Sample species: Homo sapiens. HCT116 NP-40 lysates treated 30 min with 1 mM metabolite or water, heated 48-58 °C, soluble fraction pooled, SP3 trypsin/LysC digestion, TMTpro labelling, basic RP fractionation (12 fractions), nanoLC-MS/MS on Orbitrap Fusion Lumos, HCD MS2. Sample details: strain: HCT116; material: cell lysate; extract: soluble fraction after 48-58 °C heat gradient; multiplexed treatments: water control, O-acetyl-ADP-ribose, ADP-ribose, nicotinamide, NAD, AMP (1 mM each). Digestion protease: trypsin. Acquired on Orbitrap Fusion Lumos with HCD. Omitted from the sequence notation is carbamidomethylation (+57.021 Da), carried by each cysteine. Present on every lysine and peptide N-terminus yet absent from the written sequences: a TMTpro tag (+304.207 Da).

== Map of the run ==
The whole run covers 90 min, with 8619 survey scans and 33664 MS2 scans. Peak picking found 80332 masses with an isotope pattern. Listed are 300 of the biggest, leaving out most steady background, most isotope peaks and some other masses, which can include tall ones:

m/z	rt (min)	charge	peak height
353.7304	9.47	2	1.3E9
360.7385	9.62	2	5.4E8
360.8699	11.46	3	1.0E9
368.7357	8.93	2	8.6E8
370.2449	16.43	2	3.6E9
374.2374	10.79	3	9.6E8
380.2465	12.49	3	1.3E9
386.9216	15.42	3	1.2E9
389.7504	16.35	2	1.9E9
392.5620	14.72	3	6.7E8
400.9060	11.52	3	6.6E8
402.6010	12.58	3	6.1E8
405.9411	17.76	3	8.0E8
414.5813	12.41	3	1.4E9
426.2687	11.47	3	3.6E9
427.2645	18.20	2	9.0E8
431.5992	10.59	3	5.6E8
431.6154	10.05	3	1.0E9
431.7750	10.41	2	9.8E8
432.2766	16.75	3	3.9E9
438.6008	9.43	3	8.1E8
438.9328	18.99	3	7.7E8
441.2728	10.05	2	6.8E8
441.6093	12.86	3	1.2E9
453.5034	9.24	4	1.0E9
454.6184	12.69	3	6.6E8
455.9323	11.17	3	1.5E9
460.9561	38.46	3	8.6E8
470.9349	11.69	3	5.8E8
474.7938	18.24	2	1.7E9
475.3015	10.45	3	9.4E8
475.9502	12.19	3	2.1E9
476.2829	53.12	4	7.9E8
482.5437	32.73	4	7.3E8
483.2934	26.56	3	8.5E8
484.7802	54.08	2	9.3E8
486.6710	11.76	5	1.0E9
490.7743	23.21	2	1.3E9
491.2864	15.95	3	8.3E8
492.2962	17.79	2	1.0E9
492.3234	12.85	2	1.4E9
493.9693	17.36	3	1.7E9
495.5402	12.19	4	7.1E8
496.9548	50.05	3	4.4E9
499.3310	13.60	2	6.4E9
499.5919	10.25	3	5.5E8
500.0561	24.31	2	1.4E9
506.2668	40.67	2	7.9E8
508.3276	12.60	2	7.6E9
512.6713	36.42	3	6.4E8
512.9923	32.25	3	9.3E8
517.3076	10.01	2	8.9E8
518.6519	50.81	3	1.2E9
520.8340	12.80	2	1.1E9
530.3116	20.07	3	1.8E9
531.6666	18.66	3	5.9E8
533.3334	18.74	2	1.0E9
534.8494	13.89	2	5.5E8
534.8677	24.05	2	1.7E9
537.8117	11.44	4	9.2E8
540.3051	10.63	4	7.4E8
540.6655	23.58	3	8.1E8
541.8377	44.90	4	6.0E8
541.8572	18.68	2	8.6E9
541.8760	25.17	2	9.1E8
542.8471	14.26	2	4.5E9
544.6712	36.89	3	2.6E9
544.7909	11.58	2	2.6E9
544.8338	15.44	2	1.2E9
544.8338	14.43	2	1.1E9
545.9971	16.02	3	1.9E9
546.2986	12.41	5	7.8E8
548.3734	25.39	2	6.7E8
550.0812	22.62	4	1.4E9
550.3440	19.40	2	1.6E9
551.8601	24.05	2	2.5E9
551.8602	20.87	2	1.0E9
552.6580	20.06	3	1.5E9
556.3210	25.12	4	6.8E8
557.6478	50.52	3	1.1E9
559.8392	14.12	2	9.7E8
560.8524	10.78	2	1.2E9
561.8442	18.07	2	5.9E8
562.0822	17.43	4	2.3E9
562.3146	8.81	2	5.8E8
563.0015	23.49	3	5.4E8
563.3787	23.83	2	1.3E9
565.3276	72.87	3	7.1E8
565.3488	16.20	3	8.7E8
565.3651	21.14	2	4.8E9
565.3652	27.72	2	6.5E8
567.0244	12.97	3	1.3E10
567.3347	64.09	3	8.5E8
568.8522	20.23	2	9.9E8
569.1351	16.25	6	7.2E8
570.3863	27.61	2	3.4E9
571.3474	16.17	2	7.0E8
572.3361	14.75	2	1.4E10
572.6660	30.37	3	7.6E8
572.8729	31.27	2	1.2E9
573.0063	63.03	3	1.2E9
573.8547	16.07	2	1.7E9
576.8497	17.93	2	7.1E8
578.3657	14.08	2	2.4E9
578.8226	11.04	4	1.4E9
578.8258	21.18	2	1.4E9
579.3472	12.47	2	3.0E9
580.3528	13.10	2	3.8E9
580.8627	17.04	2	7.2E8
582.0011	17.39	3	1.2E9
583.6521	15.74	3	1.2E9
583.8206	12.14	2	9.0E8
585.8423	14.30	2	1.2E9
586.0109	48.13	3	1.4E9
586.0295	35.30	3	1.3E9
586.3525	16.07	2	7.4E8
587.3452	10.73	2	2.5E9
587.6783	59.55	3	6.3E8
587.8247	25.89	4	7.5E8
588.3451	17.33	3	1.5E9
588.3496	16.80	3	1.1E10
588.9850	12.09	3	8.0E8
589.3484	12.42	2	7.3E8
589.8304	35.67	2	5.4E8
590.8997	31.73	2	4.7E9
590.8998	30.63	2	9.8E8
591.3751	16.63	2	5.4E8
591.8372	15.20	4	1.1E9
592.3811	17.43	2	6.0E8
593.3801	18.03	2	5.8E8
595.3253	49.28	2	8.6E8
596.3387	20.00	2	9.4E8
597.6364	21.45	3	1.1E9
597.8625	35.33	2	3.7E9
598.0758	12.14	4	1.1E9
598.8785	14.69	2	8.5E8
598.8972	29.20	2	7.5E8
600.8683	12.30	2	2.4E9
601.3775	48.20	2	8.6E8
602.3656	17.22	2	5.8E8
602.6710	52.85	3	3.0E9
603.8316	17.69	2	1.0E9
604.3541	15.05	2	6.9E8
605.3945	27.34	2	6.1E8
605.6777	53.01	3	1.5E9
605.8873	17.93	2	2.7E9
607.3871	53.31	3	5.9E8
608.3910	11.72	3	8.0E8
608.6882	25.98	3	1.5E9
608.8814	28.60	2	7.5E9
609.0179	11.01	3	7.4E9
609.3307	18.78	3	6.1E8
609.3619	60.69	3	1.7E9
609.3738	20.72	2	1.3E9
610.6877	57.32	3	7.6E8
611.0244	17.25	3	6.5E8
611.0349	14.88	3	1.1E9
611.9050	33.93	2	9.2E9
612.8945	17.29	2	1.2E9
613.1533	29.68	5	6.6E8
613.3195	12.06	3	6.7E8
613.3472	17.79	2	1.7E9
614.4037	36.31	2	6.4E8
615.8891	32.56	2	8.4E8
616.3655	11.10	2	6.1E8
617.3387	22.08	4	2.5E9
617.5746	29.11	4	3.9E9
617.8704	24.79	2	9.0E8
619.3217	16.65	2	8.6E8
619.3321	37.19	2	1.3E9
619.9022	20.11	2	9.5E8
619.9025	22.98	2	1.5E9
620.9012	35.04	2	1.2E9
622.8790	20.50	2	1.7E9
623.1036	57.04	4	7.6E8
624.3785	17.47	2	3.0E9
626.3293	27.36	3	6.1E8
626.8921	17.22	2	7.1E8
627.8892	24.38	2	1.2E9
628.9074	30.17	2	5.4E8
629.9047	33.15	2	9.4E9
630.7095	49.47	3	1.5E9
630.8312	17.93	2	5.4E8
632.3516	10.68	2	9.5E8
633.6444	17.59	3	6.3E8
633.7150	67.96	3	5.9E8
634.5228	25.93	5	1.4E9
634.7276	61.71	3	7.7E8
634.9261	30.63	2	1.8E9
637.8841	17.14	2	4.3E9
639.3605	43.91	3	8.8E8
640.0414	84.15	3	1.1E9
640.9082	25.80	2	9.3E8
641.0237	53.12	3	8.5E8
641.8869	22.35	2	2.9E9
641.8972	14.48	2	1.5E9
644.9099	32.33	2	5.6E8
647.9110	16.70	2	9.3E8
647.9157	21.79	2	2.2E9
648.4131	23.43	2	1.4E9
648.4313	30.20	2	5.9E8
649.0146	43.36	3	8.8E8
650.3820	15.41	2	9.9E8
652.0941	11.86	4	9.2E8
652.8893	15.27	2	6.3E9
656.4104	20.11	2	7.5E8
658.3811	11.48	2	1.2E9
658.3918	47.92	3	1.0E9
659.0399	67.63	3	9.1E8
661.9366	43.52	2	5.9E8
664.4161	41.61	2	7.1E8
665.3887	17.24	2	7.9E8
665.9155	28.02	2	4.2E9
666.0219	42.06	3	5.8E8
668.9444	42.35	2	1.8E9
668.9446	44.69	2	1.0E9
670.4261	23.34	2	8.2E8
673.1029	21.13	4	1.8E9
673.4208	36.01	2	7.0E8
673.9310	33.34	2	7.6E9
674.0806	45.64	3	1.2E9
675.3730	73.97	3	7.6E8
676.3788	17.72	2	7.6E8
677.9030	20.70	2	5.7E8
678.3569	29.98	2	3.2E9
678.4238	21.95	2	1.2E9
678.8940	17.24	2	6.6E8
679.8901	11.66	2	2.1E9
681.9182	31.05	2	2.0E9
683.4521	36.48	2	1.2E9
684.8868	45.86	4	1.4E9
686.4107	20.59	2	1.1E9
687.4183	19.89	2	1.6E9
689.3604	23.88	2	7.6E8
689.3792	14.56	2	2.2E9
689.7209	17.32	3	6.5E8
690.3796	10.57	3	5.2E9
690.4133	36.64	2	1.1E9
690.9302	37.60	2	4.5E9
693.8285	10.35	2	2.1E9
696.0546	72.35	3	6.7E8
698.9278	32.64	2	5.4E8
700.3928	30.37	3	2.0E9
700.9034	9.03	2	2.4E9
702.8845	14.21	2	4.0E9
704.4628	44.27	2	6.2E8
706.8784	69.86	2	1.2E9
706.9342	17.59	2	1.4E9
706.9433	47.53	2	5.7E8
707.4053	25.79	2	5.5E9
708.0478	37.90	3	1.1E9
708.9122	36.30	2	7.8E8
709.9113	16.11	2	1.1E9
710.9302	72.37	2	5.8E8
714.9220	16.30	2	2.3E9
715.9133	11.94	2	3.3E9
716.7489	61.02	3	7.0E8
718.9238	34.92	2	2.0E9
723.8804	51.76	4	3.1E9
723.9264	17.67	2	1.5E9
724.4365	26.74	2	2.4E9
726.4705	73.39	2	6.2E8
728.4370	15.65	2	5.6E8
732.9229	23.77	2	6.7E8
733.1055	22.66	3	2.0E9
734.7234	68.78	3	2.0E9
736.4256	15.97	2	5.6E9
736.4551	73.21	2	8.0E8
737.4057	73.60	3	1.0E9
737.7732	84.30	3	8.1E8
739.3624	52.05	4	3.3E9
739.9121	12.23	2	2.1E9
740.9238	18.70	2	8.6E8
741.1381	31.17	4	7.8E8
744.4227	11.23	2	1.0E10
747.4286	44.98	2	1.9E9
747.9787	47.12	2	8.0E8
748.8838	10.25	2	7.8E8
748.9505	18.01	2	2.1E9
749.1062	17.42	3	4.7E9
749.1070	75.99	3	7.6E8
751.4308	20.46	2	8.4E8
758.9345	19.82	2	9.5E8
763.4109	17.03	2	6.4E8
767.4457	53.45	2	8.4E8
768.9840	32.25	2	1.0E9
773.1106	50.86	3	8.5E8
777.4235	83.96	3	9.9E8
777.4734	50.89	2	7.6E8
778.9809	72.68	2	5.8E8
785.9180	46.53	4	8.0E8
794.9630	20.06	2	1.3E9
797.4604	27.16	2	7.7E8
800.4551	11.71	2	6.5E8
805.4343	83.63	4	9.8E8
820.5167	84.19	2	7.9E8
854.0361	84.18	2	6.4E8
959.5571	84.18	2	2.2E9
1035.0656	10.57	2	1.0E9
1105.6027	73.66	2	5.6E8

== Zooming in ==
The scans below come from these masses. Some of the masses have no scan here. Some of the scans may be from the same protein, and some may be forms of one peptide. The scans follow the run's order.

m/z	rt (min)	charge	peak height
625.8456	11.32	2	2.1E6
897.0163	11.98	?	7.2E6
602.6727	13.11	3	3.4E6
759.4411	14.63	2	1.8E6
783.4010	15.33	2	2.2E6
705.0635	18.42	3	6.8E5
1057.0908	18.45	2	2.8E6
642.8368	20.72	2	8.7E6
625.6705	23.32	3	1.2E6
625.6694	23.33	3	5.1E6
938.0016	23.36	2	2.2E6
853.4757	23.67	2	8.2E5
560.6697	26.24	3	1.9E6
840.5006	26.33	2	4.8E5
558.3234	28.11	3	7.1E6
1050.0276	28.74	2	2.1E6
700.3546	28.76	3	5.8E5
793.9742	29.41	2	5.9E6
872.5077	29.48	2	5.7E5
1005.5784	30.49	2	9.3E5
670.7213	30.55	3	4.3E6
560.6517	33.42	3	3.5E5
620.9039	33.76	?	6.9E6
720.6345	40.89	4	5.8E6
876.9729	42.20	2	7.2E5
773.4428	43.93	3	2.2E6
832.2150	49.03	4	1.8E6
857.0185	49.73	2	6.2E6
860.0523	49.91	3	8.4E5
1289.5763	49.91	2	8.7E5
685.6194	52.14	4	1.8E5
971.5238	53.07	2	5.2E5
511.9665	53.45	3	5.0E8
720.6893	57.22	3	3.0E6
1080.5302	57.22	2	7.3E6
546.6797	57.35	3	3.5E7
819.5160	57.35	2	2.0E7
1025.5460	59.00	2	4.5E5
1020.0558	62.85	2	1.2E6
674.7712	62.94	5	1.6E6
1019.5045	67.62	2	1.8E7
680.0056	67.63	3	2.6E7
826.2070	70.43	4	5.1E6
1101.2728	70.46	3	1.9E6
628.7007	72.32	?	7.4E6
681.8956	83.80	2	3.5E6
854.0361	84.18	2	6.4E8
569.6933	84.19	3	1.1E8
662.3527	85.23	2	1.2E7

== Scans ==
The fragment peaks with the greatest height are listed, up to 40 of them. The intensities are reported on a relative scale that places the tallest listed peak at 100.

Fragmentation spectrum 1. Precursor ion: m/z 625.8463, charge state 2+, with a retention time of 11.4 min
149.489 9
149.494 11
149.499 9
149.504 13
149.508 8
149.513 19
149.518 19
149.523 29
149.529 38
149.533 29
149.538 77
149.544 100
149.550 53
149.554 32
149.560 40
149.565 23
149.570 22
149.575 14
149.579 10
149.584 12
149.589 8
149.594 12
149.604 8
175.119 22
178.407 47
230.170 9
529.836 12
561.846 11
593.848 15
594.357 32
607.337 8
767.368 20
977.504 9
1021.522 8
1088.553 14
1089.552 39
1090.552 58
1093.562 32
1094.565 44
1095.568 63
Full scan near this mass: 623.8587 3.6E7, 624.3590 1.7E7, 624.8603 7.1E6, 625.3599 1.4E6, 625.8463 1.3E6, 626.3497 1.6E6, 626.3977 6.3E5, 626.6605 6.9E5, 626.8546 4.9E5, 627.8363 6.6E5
Top candidate: TNSCPIVR
Confidence: probable
Also possible: none in contention
Marked peaks: y1 at 175.119; b3 at 607.337; b4 at 767.368; b6 at 977.504

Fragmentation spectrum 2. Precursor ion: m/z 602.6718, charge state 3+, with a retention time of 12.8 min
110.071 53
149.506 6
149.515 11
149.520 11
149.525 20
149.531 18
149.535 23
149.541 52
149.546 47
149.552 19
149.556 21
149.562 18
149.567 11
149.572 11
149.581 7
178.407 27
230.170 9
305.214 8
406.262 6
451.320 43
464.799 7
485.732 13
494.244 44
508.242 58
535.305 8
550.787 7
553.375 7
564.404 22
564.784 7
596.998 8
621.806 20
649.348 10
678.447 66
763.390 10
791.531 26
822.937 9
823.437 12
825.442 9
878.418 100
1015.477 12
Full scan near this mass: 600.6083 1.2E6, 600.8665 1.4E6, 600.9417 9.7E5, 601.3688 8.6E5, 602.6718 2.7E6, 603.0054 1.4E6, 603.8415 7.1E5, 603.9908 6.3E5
Top candidate: TENNDHINLK
Confidence: confident
Also possible: none in contention
Marked peaks: Imm-H at 110.071; intact tag at 305.214; b1 at 406.262; y1 at 451.320; y5++ at 464.799; b6++ at 508.242; b2 at 535.305; y2 at 564.404; b7++ at 564.784; prec-NH3+++ at 596.998; b8++ at 621.806; b3 at 649.348; y3 at 678.447; b4 at 763.390; y4 at 791.531; b5 at 878.418; b6 at 1015.477

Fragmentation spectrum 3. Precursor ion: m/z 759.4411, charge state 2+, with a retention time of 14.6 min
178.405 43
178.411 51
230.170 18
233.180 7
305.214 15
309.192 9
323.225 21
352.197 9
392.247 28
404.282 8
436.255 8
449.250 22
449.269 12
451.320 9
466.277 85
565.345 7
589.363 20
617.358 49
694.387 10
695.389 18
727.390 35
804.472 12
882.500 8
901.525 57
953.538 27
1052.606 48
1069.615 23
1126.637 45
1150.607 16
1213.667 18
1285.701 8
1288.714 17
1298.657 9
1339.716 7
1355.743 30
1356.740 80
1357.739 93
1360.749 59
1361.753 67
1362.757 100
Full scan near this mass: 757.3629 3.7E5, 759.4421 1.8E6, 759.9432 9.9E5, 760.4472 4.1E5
Top candidate: SGPAPPAAVPPPR
Confidence: confident
Also possible: none in contention
Marked peaks: intact tag at 305.214; y3-NH3 at 352.197; b1 at 392.247; int. PPAAV at 436.255; y4-NH3 at 449.250; b2 at 449.269; y4 at 466.277; y5 at 565.345; a4 at 589.363; b4 at 617.358; y8 at 804.472; b7 at 882.500; y9 at 901.525; b8 at 953.538; b9 at 1052.606; y11 at 1069.615; y12 at 1126.637

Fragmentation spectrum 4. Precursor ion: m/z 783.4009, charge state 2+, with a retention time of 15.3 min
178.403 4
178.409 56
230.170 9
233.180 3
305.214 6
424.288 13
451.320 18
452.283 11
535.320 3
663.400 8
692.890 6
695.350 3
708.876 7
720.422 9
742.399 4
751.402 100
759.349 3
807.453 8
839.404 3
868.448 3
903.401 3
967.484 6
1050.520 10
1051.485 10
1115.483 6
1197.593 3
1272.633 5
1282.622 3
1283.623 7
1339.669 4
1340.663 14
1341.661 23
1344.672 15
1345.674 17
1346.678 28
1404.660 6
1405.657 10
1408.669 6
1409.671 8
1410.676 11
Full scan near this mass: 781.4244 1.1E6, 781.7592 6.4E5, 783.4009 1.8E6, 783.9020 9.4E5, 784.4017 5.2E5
Top candidate: FM[Oxidation]CSGPDK
Confidence: confident
Also possible: none in contention
Marked peaks: intact tag at 305.214; a1 at 424.288; y1 at 451.320; b1 at 452.283; b2-CH4SO at 535.320; y3 at 663.400; b3-CH4SO at 695.350; y4 at 720.422; prec-CH4SO++ at 751.402; b3 at 759.349; y5 at 807.453; b5-CH4SO at 839.404; b5 at 903.401; y6 at 967.484; y7-CH4SO at 1050.520; b7-CH4SO at 1051.485; b7 at 1115.483

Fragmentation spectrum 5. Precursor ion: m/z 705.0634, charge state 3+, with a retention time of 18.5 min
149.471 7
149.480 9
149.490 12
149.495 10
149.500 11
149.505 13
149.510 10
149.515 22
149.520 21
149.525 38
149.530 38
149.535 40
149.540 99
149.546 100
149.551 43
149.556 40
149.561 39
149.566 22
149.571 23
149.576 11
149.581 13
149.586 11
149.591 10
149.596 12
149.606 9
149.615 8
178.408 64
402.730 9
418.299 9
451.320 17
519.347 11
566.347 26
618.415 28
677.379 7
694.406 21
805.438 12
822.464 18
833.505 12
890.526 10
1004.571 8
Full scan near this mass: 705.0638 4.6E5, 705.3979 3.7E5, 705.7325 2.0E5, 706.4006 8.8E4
Top candidate: LTVSQGNTSVQQDK
Confidence: confident
Also possible: none in contention
Marked peaks: y4-H2O++ at 402.730; b1 at 418.299; y1 at 451.320; b2 at 519.347; y2 at 566.347; b3 at 618.415; y3-NH3 at 677.379; y3 at 694.406; y4-NH3 at 805.438; y4 at 822.464; b5 at 833.505; b6 at 890.526; b7 at 1004.571

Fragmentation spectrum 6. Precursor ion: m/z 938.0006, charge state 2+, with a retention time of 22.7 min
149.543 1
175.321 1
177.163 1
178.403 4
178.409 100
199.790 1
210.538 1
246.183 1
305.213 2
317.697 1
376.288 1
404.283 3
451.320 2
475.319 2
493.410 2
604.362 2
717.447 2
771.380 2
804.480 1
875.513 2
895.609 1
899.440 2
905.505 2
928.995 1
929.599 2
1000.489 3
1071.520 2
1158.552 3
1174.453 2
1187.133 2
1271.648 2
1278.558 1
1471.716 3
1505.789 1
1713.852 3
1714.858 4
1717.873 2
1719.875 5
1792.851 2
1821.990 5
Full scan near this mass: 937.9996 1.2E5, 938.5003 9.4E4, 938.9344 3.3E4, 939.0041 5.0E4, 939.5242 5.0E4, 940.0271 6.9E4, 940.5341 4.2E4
Top candidate: VAELSATQCCK
Confidence: confident
Also possible: none in contention
Marked peaks: intact tag at 305.213; a1 at 376.288; b1 at 404.283; y1 at 451.320; b2 at 475.319; b3 at 604.362; b4 at 717.447; y3 at 771.380; b5 at 804.480; b6 at 875.513; y4 at 899.440; prec-H2O++ at 928.995; y5 at 1000.489; y6 at 1071.520; y7 at 1158.552; y8 at 1271.648; y10 at 1471.716

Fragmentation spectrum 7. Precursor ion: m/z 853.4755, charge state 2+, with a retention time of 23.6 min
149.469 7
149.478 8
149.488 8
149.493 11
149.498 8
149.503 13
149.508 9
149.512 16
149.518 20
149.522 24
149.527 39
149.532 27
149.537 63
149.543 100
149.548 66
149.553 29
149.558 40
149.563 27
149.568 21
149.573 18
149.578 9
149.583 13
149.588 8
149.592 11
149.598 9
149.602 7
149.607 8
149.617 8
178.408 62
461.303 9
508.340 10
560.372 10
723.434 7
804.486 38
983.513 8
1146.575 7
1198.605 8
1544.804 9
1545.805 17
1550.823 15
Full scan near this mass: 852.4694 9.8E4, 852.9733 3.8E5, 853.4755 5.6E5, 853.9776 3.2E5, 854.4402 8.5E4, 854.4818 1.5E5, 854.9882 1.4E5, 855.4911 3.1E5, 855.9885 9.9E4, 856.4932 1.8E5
Top candidate: GVVYSCVEGK
Confidence: possible
Also possible: none in contention
Marked peaks: b2 at 461.303; y2 at 508.340; b3 at 560.372; b4 at 723.434; y6 at 983.513; y7 at 1146.575; b8 at 1198.605

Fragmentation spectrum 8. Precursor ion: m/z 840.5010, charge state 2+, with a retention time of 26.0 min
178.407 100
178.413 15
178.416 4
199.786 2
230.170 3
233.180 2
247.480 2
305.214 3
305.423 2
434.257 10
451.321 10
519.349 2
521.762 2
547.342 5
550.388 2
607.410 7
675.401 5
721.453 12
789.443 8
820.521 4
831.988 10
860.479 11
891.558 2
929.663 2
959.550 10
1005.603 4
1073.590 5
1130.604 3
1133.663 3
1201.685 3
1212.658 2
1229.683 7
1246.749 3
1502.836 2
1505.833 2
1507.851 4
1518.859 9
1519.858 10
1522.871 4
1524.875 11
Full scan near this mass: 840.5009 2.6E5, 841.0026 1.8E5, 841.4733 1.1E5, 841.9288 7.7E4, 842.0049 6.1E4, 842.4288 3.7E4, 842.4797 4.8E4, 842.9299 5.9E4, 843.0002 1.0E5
Top candidate: EIQNAVNGVK
Confidence: confident
Also possible: none in contention
Marked peaks: intact tag at 305.214; b1 at 434.257; y1 at 451.321; a2 at 519.349; b2 at 547.342; y2 at 550.388; y3 at 607.410; b3 at 675.401; y4 at 721.453; b4 at 789.443; y5 at 820.521; prec-NH3++ at 831.988; b5 at 860.479; y6 at 891.558; b6 at 959.550; y7 at 1005.603; b7 at 1073.590; b8 at 1130.604; y8 at 1133.663; a9 at 1201.685; b9-NH3 at 1212.658; b9 at 1229.683; y9 at 1246.749

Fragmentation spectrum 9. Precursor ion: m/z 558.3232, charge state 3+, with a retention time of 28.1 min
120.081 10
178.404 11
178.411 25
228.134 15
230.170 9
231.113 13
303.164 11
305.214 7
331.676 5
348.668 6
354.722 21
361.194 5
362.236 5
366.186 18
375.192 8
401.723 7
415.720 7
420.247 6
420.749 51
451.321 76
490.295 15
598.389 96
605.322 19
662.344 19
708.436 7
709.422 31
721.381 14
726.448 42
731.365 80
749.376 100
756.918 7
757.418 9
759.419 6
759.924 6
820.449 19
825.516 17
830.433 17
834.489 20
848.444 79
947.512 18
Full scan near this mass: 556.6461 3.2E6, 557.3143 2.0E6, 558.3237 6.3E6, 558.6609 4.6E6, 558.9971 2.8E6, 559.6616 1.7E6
Top candidate: GQDGSVVQFK
Confidence: confident
Also possible: none in contention
Marked peaks: Imm-F at 120.081; int. VQ at 228.134; intact tag at 305.214; b1 at 362.236; y1 at 451.321; b2 at 490.295; y2 at 598.389; b3 at 605.322; b4 at 662.344; y3-H2O at 708.436; y3-NH3 at 709.422; a5 at 721.381; y3 at 726.448; b5-H2O at 731.365; b5 at 749.376; a6 at 820.449; y4 at 825.516; b6-H2O at 830.433; b6 at 848.444; b7 at 947.512

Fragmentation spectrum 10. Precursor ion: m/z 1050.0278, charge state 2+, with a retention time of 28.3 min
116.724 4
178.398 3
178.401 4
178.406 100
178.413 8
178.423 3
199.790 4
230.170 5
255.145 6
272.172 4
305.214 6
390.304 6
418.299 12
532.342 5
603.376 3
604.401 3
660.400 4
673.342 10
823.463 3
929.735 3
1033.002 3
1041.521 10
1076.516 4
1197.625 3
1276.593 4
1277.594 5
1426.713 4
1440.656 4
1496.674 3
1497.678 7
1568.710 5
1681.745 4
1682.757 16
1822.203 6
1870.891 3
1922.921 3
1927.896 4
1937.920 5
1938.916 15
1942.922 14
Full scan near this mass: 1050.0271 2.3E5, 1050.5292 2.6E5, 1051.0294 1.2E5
Top candidate: LNAGYSNTATEWSQPR
Confidence: probable
Also possible: none in contention
Marked peaks: y2-NH3 at 255.145; y2 at 272.172; intact tag at 305.214; a1 at 390.304; b1 at 418.299; b2 at 532.342; b3 at 603.376; b4 at 660.400; y5 at 673.342; b5 at 823.463; prec-NH3++ at 1041.521; y11 at 1276.593; y11 iso1 at 1277.594; b11 at 1426.713; y13 at 1496.674; y15 at 1681.745

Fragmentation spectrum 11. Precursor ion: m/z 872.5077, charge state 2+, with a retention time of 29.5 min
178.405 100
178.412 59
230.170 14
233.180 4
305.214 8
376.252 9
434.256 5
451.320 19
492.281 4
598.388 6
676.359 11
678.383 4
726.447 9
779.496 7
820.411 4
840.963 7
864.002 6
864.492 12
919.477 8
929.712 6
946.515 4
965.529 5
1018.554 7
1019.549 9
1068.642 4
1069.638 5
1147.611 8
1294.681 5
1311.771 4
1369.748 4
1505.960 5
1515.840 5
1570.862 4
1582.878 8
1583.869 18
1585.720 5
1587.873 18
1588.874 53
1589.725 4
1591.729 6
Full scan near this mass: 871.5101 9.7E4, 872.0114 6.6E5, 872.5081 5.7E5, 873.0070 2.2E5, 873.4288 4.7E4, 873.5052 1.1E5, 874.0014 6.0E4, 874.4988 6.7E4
Against scan 9, the neutral mass is about 71.05 Da heavier. Shared peaks include that scan's y1, y2 and y3. Moved by the same mass: scan 9's b3 to 676.359 (b4 here), b5 to 820.411 (b6 here), b6 to 919.477 (b7 here), b7 to 1018.554 (b8 here).
Top candidate: AGQDGSVVQFK
Confidence: probable
Also possible: none in contention
Marked peaks: intact tag at 305.214; b1 at 376.252; y1 at 451.320; y2 at 598.388; b4 at 676.359; y3 at 726.447; b6 at 820.411; b7 at 919.477; b8 at 1018.554; y7 at 1068.642; y7 iso1 at 1069.638

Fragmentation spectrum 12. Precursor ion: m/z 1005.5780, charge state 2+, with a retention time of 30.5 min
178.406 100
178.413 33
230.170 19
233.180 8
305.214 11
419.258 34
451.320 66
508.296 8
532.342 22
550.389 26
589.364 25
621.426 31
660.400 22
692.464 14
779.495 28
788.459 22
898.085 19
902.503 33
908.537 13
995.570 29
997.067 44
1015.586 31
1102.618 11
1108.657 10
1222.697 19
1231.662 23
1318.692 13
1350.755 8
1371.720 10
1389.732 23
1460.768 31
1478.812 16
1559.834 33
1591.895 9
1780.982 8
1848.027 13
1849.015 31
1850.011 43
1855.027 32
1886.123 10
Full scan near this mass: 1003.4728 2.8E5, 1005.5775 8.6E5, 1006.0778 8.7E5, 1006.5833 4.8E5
Top candidate: NLGAQNLSESAAVK
Confidence: confident
Also possible: none in contention
Marked peaks: intact tag at 305.214; b1 at 419.258; y1 at 451.320; b2 at 532.342; y2 at 550.389; b3 at 589.364; y3 at 621.426; b4 at 660.400; y4 at 692.464; y5 at 779.495; b5 at 788.459; b6 at 902.503; y6 at 908.537; y7 at 995.570; prec-NH3++ at 997.067; b7 at 1015.586; b8 at 1102.618; y8 at 1108.657; y9 at 1222.697; b9 at 1231.662; b10 at 1318.692; y10 at 1350.755; b11-H2O at 1371.720; b11 at 1389.732; b12 at 1460.768; y12 at 1478.812; b13 at 1559.834; y13 at 1591.895

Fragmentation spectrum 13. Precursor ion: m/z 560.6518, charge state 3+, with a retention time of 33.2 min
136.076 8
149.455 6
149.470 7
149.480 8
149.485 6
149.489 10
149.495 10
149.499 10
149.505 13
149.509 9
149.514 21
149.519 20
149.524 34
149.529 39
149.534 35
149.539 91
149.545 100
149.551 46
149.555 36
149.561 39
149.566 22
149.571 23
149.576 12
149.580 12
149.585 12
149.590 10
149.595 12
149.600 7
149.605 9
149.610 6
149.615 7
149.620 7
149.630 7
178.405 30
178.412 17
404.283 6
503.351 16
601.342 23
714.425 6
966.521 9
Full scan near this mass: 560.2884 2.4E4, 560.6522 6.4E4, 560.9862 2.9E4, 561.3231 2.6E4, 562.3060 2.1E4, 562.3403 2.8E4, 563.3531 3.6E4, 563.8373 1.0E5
Top candidate: VVYGGADIGQQIR
Confidence: likely
Also possible: none in contention
Marked peaks: Imm-Y at 136.076; b1 at 404.283; b2 at 503.351; y5 at 601.342; y6 at 714.425; b7 at 966.521

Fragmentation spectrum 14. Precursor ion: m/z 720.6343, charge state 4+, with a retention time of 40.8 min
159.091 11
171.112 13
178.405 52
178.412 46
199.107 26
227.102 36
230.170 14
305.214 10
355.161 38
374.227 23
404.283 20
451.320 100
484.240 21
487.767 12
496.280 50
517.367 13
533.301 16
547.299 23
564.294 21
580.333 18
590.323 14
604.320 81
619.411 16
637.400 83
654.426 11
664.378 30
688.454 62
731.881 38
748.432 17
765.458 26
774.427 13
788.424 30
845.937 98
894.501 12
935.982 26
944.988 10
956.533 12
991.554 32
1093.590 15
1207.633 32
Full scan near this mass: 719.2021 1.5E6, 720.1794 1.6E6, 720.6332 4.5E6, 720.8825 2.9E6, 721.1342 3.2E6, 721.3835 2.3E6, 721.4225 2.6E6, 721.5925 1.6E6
Top candidate: VLHACAHNPTGIDPTPEQWK
Confidence: confident
Also possible: none in contention
Marked peaks: Imm-W at 159.091; int. GI at 171.112; int. PT at 199.107; int. PE at 227.102; intact tag at 305.214; int. PEQ at 355.161; b1 at 404.283; y1 at 451.320; int. PTGID at 484.240; y5-NH3++ at 487.767; y5++ at 496.280; b2 at 517.367; b7++ at 547.299; b13+++ at 564.294; b8++ at 604.320; y2 at 637.400; b3 at 654.426; b11++ at 731.881; y3-NH3 at 748.432; y3 at 765.458; b12++ at 788.424; b13++ at 845.937; y4 at 894.501; b15-H2O++ at 935.982; b15++ at 944.988; b6 at 956.533; y5 at 991.554; b7 at 1093.590; b8 at 1207.633

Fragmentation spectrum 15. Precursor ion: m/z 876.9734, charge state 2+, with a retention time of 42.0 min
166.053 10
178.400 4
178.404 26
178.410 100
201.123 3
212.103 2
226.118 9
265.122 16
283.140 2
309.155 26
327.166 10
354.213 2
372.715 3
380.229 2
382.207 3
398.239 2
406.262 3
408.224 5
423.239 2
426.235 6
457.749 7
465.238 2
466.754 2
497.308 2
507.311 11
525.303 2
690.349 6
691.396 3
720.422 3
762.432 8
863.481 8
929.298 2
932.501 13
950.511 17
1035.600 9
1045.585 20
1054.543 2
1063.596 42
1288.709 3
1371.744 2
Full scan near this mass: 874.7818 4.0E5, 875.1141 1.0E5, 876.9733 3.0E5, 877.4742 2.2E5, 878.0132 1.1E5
Top candidate: TTPSATSLPQTVVM[Oxidation]
Confidence: confident
Also possible: none in contention
Marked peaks: y1 at 166.053; y2-CH4SO at 201.123; int. PQ at 226.118; y2 at 265.122; int. PQT-H2O at 309.155; int. PQT at 327.166; b1 at 406.262; int. SLPQ at 426.235; y4 at 465.238; b2 at 507.311; int. PQTVV at 525.303; y6 at 690.349; b4 at 691.396; b5 at 762.432; b6 at 863.481; b7-H2O at 932.501; b7 at 950.511; a8 at 1035.600; b8-H2O at 1045.585; b8 at 1063.596; b10 at 1288.709; b11-H2O at 1371.744

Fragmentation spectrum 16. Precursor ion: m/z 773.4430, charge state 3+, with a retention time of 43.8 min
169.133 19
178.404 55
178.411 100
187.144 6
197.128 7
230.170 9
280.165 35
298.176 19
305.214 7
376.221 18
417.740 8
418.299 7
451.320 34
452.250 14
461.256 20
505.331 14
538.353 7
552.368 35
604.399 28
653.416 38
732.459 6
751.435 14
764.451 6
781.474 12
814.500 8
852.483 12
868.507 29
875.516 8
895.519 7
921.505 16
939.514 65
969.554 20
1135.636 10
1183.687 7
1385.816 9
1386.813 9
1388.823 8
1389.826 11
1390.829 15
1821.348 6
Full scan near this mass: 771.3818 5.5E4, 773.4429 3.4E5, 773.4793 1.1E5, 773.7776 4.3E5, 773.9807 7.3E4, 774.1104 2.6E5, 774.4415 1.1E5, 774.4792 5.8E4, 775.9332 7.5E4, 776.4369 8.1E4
Top candidate: TVVM[Oxidation]TSPVTLTSQTTK
Confidence: confident
Also possible: none in contention
Marked peaks: int. PV-CO at 169.133; int. PV at 197.128; int. PVT-H2O at 280.165; int. PVT at 298.176; intact tag at 305.214; y1 at 451.320; b2 at 505.331; y2 at 552.368; b3 at 604.399; y3 at 653.416; b4 at 751.435; y4-NH3 at 764.451; y4 at 781.474; b5 at 852.483; y5 at 868.507; b6-CH4SO at 875.516; b6-H2O at 921.505; b6 at 939.514; y6 at 969.554; b8 at 1135.636; y8 at 1183.687; b11-CH4SO at 1386.813

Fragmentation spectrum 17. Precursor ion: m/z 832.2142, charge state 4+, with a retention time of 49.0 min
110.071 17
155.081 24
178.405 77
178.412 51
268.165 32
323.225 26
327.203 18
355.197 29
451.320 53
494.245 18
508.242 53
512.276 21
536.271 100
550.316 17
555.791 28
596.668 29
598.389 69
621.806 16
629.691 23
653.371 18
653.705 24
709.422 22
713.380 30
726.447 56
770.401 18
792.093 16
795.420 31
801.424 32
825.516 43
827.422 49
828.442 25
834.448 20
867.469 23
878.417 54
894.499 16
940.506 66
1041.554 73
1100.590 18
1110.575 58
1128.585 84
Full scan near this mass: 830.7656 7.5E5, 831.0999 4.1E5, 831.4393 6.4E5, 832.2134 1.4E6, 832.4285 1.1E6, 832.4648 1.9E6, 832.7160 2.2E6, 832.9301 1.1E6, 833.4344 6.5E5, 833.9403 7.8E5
Relative to scan 2, the neutral mass is about 1519.83 Da heavier. The peaks in common include that scan's b5, b6++, b8++ and y1.
Top candidate: TENNDHINLKVAGQDGSVVQFK
Confidence: confident
Also possible: none in contention
Marked peaks: Imm-H at 110.071; int. VVQ at 327.203; y1 at 451.320; b6++ at 508.242; b10+++ at 596.668; y2 at 598.389; b8++ at 621.806; b11+++ at 629.691; b12+++ at 653.371; b12+++ iso1 at 653.705; y3-NH3 at 709.422; y3 at 726.447; b17+++ at 801.424; y4 at 825.516; b18+++ at 834.448; b19+++ at 867.469; b5 at 878.417; b10++ at 894.499

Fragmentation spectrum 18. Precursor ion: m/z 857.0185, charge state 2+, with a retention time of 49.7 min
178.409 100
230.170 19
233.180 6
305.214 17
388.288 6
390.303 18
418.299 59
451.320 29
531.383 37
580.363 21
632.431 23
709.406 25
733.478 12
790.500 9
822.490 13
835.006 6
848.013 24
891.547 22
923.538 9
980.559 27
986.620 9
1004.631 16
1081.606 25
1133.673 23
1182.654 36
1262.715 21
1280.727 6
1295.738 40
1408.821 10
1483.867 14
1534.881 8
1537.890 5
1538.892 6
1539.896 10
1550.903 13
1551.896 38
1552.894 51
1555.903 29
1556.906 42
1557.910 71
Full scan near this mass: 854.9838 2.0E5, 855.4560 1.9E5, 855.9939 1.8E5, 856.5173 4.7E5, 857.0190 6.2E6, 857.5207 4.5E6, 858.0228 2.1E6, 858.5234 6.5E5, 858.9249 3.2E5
Top candidate: LLTTGTIEEK
Confidence: confident
Also possible: none in contention
Marked peaks: intact tag at 305.214; a1 at 390.303; b1 at 418.299; y1 at 451.320; b2 at 531.383; y2 at 580.363; b3 at 632.431; y3 at 709.406; b4 at 733.478; b5 at 790.500; y4 at 822.490; prec-H2O++ at 848.013; b6 at 891.547; y5 at 923.538; y6 at 980.559; b7-H2O at 986.620; b7 at 1004.631; y7 at 1081.606; b8 at 1133.673; y8 at 1182.654; b9 at 1262.715; y9 at 1295.738

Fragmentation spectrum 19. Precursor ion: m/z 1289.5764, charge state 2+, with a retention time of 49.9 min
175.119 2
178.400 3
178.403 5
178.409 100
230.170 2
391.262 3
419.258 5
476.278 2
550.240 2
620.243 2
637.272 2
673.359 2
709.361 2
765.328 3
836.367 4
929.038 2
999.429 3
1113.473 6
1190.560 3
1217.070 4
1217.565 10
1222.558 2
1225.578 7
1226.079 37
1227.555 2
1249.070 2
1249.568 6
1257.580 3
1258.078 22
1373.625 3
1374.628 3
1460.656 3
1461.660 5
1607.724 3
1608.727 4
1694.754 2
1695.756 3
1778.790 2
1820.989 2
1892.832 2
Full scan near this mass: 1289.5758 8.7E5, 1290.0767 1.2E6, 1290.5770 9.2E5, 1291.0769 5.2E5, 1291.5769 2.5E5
Top candidate: NGM[Oxidation]NM[Oxidation]SFSFLNYAQSSQCR
Confidence: confident
Also possible: none in contention
Marked peaks: y1 at 175.119; a1 at 391.262; b1 at 419.258; b2 at 476.278; y4 at 550.240; y5-NH3 at 620.243; y5 at 637.272; b4-CH4SO at 673.359; y6 at 765.328; y7 at 836.367; y8 at 999.429; y9 at 1113.473; prec-CH4SO++ at 1257.580; y11 at 1373.625; y11 iso1 at 1374.628; y12 at 1460.656; y13 at 1607.724; y13 iso1 at 1608.727; y14 at 1694.754; y14 iso1 at 1695.756

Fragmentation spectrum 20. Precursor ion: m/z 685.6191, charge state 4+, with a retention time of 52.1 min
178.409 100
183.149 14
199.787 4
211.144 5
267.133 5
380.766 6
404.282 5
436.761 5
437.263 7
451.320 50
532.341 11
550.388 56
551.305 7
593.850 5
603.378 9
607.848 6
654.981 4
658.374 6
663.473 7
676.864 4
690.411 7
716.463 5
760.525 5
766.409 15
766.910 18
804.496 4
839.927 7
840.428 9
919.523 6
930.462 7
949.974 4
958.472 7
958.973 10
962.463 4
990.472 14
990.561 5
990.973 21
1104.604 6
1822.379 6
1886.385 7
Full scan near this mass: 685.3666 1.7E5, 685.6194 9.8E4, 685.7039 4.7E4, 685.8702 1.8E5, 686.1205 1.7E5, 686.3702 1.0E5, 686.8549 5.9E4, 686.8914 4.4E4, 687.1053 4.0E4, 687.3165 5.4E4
Top candidate: NLALM[Oxidation]THITTDM[Oxidation]EDGPIVK
Confidence: confident
Also possible: none in contention
Marked peaks: int. PI-CO at 183.149; int. PI at 211.144; y4++ at 380.766; y1 at 451.320; b2 at 532.341; y2 at 550.388; b7++ at 551.305; b3 at 603.378; b8++ at 607.848; b9++ at 658.374; y3 at 663.473; b4 at 716.463; y4 at 760.525; b11++ at 766.409; b11++ iso1 at 766.910; b12++ at 839.927; b12++ iso1 at 840.428; b15++ at 990.472; b15++ iso1 at 990.973

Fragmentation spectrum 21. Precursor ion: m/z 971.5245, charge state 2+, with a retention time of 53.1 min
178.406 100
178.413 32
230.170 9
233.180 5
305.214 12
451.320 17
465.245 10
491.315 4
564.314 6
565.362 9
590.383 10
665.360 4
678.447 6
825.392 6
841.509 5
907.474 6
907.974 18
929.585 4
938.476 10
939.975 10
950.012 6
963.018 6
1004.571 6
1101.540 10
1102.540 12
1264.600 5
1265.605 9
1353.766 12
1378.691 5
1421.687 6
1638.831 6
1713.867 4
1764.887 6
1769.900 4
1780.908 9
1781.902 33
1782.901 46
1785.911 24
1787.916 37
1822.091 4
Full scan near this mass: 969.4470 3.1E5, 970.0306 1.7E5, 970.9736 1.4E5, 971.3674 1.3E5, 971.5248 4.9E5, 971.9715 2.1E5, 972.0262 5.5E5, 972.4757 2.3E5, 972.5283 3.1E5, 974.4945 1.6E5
Top candidate: CVTCIYYLNK
Confidence: confident
Also possible: none in contention
Marked peaks: intact tag at 305.214; y1 at 451.320; b1 at 465.245; b2 at 564.314; y2 at 565.362; b3 at 665.360; y3 at 678.447; b4 at 825.392; y4 at 841.509; b5 at 938.476; prec-NH3++ at 963.018; y5 at 1004.571; b6 at 1101.540; b6 iso1 at 1102.540; b7 at 1264.600

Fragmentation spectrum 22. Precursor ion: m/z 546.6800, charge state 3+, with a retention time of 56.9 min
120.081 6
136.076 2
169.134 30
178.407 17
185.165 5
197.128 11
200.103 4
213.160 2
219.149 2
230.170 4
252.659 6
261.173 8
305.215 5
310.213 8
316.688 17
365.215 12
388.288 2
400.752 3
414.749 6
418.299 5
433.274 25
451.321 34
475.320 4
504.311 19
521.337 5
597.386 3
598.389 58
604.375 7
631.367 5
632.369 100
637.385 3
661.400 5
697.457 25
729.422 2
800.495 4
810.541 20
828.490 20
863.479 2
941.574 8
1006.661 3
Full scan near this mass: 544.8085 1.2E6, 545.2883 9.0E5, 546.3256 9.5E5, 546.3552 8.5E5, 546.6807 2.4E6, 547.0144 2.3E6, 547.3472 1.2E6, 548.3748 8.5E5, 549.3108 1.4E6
Top candidate: QAQPVLVFK
Confidence: confident
Also possible: none in contention
Marked peaks: Imm-F at 120.081; int. PV-CO at 169.134; int. VL-CO at 185.165; int. PV at 197.128; int. AQ at 200.103; int. VL at 213.160; intact tag at 305.215; int. PVL at 310.213; b1 at 433.274; y1 at 451.321; b2 at 504.311; y2 at 598.389; a3 at 604.375; b3 at 632.369; y3 at 697.457; b4 at 729.422; a5 at 800.495; y4 at 810.541; b5 at 828.490; b6 at 941.574; y6 at 1006.661

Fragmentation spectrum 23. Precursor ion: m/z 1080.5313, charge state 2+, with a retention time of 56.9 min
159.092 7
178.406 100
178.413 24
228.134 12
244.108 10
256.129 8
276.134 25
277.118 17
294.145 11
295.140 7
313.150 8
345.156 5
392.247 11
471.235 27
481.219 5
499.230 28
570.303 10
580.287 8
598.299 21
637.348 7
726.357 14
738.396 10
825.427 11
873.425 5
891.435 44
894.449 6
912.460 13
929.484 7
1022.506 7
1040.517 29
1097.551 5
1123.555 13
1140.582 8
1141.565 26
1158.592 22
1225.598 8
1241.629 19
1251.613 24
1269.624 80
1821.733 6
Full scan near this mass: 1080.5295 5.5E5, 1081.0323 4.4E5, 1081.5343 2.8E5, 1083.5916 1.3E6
Top candidate: STGSTSSQTQPGTGWVQF
Confidence: confident
Also possible: none in contention
Marked peaks: Imm-W at 159.092; int. VQ at 228.134; int. GW at 244.108; int. PGT at 256.129; y2-H2O at 276.134; y2-NH3 at 277.118; y2 at 294.145; int. PGTG at 313.150; int. TGW at 345.156; b1 at 392.247; int. GWVQ at 471.235; int. PGTGW at 499.230; int. PGTGWV at 598.299; b4 at 637.348; b5 at 738.396; b6 at 825.427; y8-H2O at 873.425; y8 at 891.435; b7-H2O at 894.449; b7 at 912.460; b8-H2O at 1022.506; b8 at 1040.517; b9-H2O at 1123.555; b9 at 1141.565; a10 at 1241.629; b10-H2O at 1251.613; b10 at 1269.624

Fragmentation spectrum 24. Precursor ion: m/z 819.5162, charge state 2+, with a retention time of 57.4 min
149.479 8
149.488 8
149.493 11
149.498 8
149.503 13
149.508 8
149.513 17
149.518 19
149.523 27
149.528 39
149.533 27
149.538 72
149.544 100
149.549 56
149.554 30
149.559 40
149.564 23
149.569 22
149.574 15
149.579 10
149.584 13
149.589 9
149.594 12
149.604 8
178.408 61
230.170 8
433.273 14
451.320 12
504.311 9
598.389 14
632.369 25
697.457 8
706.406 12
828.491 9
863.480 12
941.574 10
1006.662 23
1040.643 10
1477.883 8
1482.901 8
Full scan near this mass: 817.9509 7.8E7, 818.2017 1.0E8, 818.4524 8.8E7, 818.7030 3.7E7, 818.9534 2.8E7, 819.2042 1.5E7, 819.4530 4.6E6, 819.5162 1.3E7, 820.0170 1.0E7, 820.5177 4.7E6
Same neutral mass as scan 22, in a different charge state and at about the same time. Shared peaks include that scan's b2, b3, b5, b6, y1, y2, y3 and y6.
Top candidate: QAQPVLVFK
Confidence: confident
Also possible: none in contention
Marked peaks: b1 at 433.273; y1 at 451.320; b2 at 504.311; y2 at 598.389; b3 at 632.369; y3 at 697.457; b5 at 828.491; b6 at 941.574; y6 at 1006.662; b7 at 1040.643

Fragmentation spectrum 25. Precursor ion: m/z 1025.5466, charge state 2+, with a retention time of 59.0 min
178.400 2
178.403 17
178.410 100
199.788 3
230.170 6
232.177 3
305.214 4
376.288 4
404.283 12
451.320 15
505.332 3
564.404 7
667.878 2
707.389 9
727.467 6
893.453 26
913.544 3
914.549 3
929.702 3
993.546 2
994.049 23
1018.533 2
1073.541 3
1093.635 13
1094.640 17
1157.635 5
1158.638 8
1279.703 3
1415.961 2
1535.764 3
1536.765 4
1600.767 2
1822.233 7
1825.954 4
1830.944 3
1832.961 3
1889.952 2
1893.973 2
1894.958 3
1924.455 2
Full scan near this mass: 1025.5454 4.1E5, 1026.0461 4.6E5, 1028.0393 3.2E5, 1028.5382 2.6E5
Top candidate: VTSDADPM[Oxidation]WYLK
Confidence: confident
Also possible: none in contention
Marked peaks: intact tag at 305.214; a1 at 376.288; b1 at 404.283; y1 at 451.320; b2 at 505.332; y2 at 564.404; b4 at 707.389; y3 at 727.467; b6 at 893.453; y4 at 913.544; y4 iso1 at 914.549; prec-CH4SO++ at 993.546; b8-CH4SO at 1073.541; y6-CH4SO at 1093.635; y6-CH4SO iso1 at 1094.640; y6 at 1157.635; y8-CH4SO at 1279.703; b11-CH4SO at 1535.764; b11-CH4SO iso1 at 1536.765

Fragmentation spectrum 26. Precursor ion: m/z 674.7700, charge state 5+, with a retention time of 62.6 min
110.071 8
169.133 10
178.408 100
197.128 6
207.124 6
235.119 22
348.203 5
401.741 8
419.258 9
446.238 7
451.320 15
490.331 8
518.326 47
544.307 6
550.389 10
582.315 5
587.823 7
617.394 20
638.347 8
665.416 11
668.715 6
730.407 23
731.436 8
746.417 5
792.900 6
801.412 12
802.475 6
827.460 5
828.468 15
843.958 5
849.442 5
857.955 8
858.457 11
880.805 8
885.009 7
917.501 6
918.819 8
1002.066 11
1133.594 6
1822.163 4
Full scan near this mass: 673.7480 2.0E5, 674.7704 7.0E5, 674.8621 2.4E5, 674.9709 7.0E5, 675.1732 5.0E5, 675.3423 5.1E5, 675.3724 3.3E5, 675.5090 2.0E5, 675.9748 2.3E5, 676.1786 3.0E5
Top candidate: GGVVNCLEPHPHLPVLATSGLDHDVK
Confidence: confident
Also possible: none in contention
Marked peaks: Imm-H at 110.071; int. PV-CO at 169.133; int. PV at 197.128; int. PH-CO at 207.124; int. PH at 235.119; int. PHL at 348.203; y4++ at 401.741; b2 at 419.258; y1 at 451.320; a3 at 490.331; b3 at 518.326; y7++ at 544.307; y2 at 550.389; int. PHPHL at 582.315; y8++ at 587.823; b4 at 617.394; y9++ at 638.347; y3 at 665.416; y11++ at 730.407; b5 at 731.436; y18+++ at 746.417; b12-NH3++ at 792.900; b12++ at 801.412; y4 at 802.475; y13++ at 828.468; b13-NH3++ at 849.442; b13++ at 857.955; b13++ iso1 at 858.457; y14++ at 885.009; y5 at 917.501; y16++ at 1002.066; b8 at 1133.594

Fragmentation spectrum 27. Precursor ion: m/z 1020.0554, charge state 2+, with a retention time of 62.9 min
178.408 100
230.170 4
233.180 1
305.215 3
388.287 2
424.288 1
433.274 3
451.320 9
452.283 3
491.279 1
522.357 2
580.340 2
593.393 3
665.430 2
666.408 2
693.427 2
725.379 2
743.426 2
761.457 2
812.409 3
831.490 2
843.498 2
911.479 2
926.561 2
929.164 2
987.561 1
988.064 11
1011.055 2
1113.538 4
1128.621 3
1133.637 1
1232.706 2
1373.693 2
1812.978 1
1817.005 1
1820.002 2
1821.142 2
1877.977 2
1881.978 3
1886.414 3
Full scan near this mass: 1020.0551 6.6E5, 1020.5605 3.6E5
Top candidate: QYESVSDLFNTK
Confidence: confident
Also possible: none in contention
Marked peaks: intact tag at 305.215; b1 at 433.274; y1 at 451.320; y3 at 666.408; b3 at 725.379; b4 at 812.409; b5 at 911.479; y5 at 926.561; b7 at 1113.538; y7 at 1128.621; b9 at 1373.693

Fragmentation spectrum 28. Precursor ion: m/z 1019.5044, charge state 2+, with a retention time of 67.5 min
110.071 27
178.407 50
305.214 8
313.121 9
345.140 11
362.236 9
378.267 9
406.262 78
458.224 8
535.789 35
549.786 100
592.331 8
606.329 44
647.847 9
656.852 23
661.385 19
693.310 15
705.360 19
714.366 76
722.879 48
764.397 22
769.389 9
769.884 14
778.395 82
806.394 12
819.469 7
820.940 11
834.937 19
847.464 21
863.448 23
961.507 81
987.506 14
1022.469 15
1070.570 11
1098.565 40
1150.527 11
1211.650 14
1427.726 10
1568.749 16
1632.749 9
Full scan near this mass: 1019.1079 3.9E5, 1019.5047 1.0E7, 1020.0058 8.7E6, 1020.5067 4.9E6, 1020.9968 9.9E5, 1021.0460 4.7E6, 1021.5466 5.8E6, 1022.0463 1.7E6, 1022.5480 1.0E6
Top candidate: TPGTWNHITDQIGM[Oxidation]F
Confidence: confident
Also possible: none in contention
Marked peaks: Imm-H at 110.071; intact tag at 305.214; y2 at 313.121; int. TDQ at 345.140; a1 at 378.267; b1 at 406.262; int. ITDQ at 458.224; b7++ at 549.786; b8++ at 606.329; b9-H2O++ at 647.847; b9++ at 656.852; b4 at 661.385; int. PGTWNH at 693.310; b10-H2O++ at 705.360; b10++ at 714.366; b11-H2O++ at 769.389; b11-NH3++ at 769.884; b11++ at 778.395; a5 at 819.469; b12++ at 834.937; b5 at 847.464; b13++ at 863.448; b6 at 961.507; prec-CH4SO++ at 987.506; a7 at 1070.570; b7 at 1098.565; b8 at 1211.650; b10 at 1427.726; y14-CH4SO at 1568.749; y14 at 1632.749

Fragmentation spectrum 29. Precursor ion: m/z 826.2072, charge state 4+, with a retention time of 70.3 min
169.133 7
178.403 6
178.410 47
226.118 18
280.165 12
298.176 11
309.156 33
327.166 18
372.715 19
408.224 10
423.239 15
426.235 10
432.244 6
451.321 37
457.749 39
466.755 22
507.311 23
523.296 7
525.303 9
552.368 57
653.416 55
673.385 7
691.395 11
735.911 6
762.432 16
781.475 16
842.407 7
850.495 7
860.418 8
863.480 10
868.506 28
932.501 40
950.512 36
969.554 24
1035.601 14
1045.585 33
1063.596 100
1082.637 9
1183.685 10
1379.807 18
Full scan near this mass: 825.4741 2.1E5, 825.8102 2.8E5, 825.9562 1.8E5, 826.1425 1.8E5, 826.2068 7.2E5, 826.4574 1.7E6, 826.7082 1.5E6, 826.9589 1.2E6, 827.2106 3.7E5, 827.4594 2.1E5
Against scan 16, the neutral mass is about 983.49 Da heavier. Shared peaks include that scan's y1, y2, y3, y4, y5, y6 and y8.
Top candidate: TTPSATSLPQTVVM[Oxidation]TSPVTLTSQTTK
Confidence: confident
Also possible: none in contention
Marked peaks: int. PQ at 226.118; int. SLP-H2O at 280.165; int. SLP at 298.176; int. PQT-H2O at 309.156; int. PQT at 327.166; int. SLPQ at 426.235; y1 at 451.321; b2 at 507.311; int. PQTVV at 525.303; y2 at 552.368; y3 at 653.416; b4-H2O at 673.385; b4 at 691.395; b5 at 762.432; y4 at 781.475; y5-H2O at 850.495; b6 at 863.480; y5 at 868.506; b7-H2O at 932.501; b7 at 950.512; y6 at 969.554; a8 at 1035.601; b8-H2O at 1045.585; b8 at 1063.596; y7 at 1082.637; y8 at 1183.685; y10 at 1379.807

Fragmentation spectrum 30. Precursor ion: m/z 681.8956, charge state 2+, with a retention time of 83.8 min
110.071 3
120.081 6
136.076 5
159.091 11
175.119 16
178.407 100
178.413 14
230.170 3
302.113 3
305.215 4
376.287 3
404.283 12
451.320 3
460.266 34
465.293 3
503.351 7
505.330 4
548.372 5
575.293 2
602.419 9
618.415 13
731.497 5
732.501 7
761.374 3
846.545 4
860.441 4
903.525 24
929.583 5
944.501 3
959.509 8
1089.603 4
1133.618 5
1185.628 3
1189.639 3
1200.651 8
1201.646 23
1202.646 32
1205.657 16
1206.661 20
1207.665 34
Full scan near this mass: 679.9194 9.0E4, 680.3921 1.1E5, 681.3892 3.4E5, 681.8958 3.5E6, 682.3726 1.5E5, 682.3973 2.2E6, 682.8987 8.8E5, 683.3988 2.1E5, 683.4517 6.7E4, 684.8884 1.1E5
Top candidate: VVVWDWVR
Confidence: confident
Also possible: none in contention
Marked peaks: Imm-W at 159.091; y1 at 175.119; intact tag at 305.215; a1 at 376.287; b1 at 404.283; y3 at 460.266; b2 at 503.351; y4 at 575.293; b3 at 602.419; y5 at 761.374; y6 at 860.441; b5 at 903.525; y7 at 959.509; b6 at 1089.603

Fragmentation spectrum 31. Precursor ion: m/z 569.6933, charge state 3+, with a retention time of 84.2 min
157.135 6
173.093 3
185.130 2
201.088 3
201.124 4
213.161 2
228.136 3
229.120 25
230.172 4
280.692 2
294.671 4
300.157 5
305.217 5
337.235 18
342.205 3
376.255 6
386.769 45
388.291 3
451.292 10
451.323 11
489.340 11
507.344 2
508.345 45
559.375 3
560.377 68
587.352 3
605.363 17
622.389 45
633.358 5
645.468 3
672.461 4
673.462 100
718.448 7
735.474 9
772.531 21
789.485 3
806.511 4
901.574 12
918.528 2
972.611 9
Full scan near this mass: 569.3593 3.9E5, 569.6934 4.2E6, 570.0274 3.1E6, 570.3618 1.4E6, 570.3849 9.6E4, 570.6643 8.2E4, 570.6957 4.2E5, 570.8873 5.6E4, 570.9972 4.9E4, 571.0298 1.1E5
Top candidate: ALAIVEALNGK
Confidence: confident
Also possible: none in contention
Marked peaks: int. LA-CO at 157.135; int. EA-CO at 173.093; int. LA at 185.130; int. EA at 201.088; int. VE-CO at 201.124; int. IV at 213.161; int. LN at 228.136; int. VE at 229.120; int. VEA at 300.157; intact tag at 305.217; int. IVE at 342.205; b1 at 376.255; y1 at 451.323; b2 at 489.340; y2 at 508.345; b3 at 560.377; y3-NH3 at 605.363; y3 at 622.389; a4 at 645.468; b4 at 673.462; y4-NH3 at 718.448; y4 at 735.474; b5 at 772.531; y5-NH3 at 789.485; y5 at 806.511; b6 at 901.574; y6-NH3 at 918.528; b7 at 972.611

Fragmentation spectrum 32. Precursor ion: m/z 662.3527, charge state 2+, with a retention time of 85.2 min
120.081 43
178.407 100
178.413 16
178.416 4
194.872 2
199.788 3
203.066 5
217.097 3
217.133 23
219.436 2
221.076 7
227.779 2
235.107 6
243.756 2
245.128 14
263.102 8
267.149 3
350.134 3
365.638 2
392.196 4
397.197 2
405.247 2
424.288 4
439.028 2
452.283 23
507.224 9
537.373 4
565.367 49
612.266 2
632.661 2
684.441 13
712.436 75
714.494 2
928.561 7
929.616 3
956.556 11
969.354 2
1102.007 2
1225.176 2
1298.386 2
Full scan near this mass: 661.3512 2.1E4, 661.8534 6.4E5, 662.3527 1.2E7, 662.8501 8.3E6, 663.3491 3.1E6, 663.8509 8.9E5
Top candidate: FLFPFFDS
Confidence: confident
Also possible: none in contention
Marked peaks: Imm-F at 120.081; y2-H2O at 203.066; int. FP-CO at 217.133; y2 at 221.076; int. FD-CO at 235.107; int. FP at 245.128; int. FD at 263.102; y3-H2O at 350.134; int. FPF at 392.196; a1 at 424.288; b1 at 452.283; int. PFFD at 507.224; a2 at 537.373; b2 at 565.367; y5 at 612.266; a3 at 684.441; b3 at 712.436; a5 at 928.561; b5 at 956.556

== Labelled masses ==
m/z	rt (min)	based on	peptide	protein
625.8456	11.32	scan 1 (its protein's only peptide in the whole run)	TNSCPIVR	FBXO11 (rests on one peptide)
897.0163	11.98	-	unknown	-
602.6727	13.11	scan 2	TENNDHINLK	SUMO2
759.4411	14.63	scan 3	SGPAPPAAVPPPR	EGLN1
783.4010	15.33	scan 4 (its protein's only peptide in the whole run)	FM[Oxidation]CSGPDK	SMG8 (rests on one peptide)
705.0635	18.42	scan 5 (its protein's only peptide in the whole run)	LTVSQGNTSVQQDK	KIF21A (rests on one peptide)
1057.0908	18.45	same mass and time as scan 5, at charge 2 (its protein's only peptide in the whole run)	LTVSQGNTSVQQDK	KIF21A (rests on one peptide)
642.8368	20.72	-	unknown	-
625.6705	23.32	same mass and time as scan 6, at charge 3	VAELSATQCCK	DCAF8
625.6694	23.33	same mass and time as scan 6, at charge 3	VAELSATQCCK	DCAF8
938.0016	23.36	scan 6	VAELSATQCCK	DCAF8
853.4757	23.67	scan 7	GVVYSCVEGK (uncertain)	IMPA1, if the peptide is right
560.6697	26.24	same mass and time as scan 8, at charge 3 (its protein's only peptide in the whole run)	EIQNAVNGVK	CLU (rests on one peptide)
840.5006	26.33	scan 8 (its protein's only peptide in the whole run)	EIQNAVNGVK	CLU (rests on one peptide)
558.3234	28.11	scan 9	GQDGSVVQFK	SUMO2 (or a close relative)
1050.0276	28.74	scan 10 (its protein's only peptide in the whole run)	LNAGYSNTATEWSQPR	WDHD1 (rests on one peptide)
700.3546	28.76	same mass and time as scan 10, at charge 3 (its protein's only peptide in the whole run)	LNAGYSNTATEWSQPR	WDHD1 (rests on one peptide)
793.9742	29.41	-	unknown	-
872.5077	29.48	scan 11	AGQDGSVVQFK	SUMO2 (or a close relative)
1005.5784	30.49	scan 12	NLGAQNLSESAAVK	PARK7
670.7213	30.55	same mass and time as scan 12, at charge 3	NLGAQNLSESAAVK	PARK7
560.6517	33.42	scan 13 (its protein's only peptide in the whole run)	VVYGGADIGQQIR (uncertain)	DDX3X (or a close relative), if the peptide is right (rests on one peptide)
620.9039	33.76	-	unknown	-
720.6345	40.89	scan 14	VLHACAHNPTGIDPTPEQWK	GOT1
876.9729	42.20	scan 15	TTPSATSLPQTVVM[Oxidation]	ATF1
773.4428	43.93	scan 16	TVVM[Oxidation]TSPVTLTSQTTK	ATF1
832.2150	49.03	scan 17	TENNDHINLKVAGQDGSVVQFK	SUMO2
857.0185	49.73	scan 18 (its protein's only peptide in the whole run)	LLTTGTIEEK	RAD54B (rests on one peptide)
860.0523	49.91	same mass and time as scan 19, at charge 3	NGM[Oxidation]NM[Oxidation]SFSFLNYAQSSQCR	MEMO1
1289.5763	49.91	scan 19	NGM[Oxidation]NM[Oxidation]SFSFLNYAQSSQCR	MEMO1
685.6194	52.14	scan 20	NLALM[Oxidation]THITTDM[Oxidation]EDGPIVK	POLR3B
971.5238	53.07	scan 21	CVTCIYYLNK	EGLN1
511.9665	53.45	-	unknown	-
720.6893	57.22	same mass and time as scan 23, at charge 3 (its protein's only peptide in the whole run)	STGSTSSQTQPGTGWVQF	NECAP2 (rests on one peptide)
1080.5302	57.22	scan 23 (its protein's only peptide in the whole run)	STGSTSSQTQPGTGWVQF	NECAP2 (rests on one peptide)
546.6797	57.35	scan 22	QAQPVLVFK	GOT1
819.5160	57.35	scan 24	QAQPVLVFK	GOT1
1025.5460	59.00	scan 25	VTSDADPM[Oxidation]WYLK	POLR3B
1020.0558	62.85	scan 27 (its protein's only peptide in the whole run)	QYESVSDLFNTK	SYNE2 (rests on one peptide)
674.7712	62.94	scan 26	GGVVNCLEPHPHLPVLATSGLDHDVK	DCAF8
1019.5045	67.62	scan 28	TPGTWNHITDQIGM[Oxidation]F	GOT1
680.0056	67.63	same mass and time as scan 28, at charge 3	TPGTWNHITDQIGM[Oxidation]F	GOT1
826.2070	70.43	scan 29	TTPSATSLPQTVVM[Oxidation]TSPVTLTSQTTK	ATF1
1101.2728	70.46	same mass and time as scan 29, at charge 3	TTPSATSLPQTVVM[Oxidation]TSPVTLTSQTTK	ATF1
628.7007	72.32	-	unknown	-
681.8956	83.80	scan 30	VVVWDWVR	DCAF8
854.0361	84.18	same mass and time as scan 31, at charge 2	ALAIVEALNGK	PARK7
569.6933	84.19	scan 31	ALAIVEALNGK	PARK7
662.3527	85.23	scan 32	FLFPFFDS	GOT1

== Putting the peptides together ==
- Scans 2, 9, 11 and 17: 4 peptides of Small ubiquitin-related modifier 2 (SUMO2, P61956). These scans cover residues 12-33 of its 95 residues. 2 of the peptides could also come from a close relative.
- Scans 3 and 21: 2 peptides of Egl nine homolog 1 (EGLN1, Q9GZT9). These scans cover residues 75-87 and 323-332 of its 426 residues.
- Scans 6, 26 and 30: 3 peptides of DDB1- and CUL4-associated factor 8 (DCAF8, Q5TAQ9). These scans cover residues 217-224, 264-274 and 478-503 of its 597 residues.
- Scans 12 and 31: 2 peptides of Parkinson disease protein 7 (PARK7, Q99497). These scans cover residues 76-89 and 165-175 of its 189 residues.
- Scans 14, 22, 24, 28 and 32: 4 peptides of Aspartate aminotransferase, cytoplasmic (GOT1, P17174). These scans cover residues 12-20, 188-207, 217-224 and 347-361 of its 413 residues.
- Scans 15, 16 and 29: 3 peptides of Cyclic AMP-dependent transcription factor ATF-1 (ATF1, P18846). These scans cover residues 183-208 of its 271 residues.
- Scans 20 and 25: 2 peptides of DNA-directed RNA polymerase III subunit RPC2 (POLR3B, Q9NW08). These scans cover residues 65-76 and 495-513 of its 1133 residues.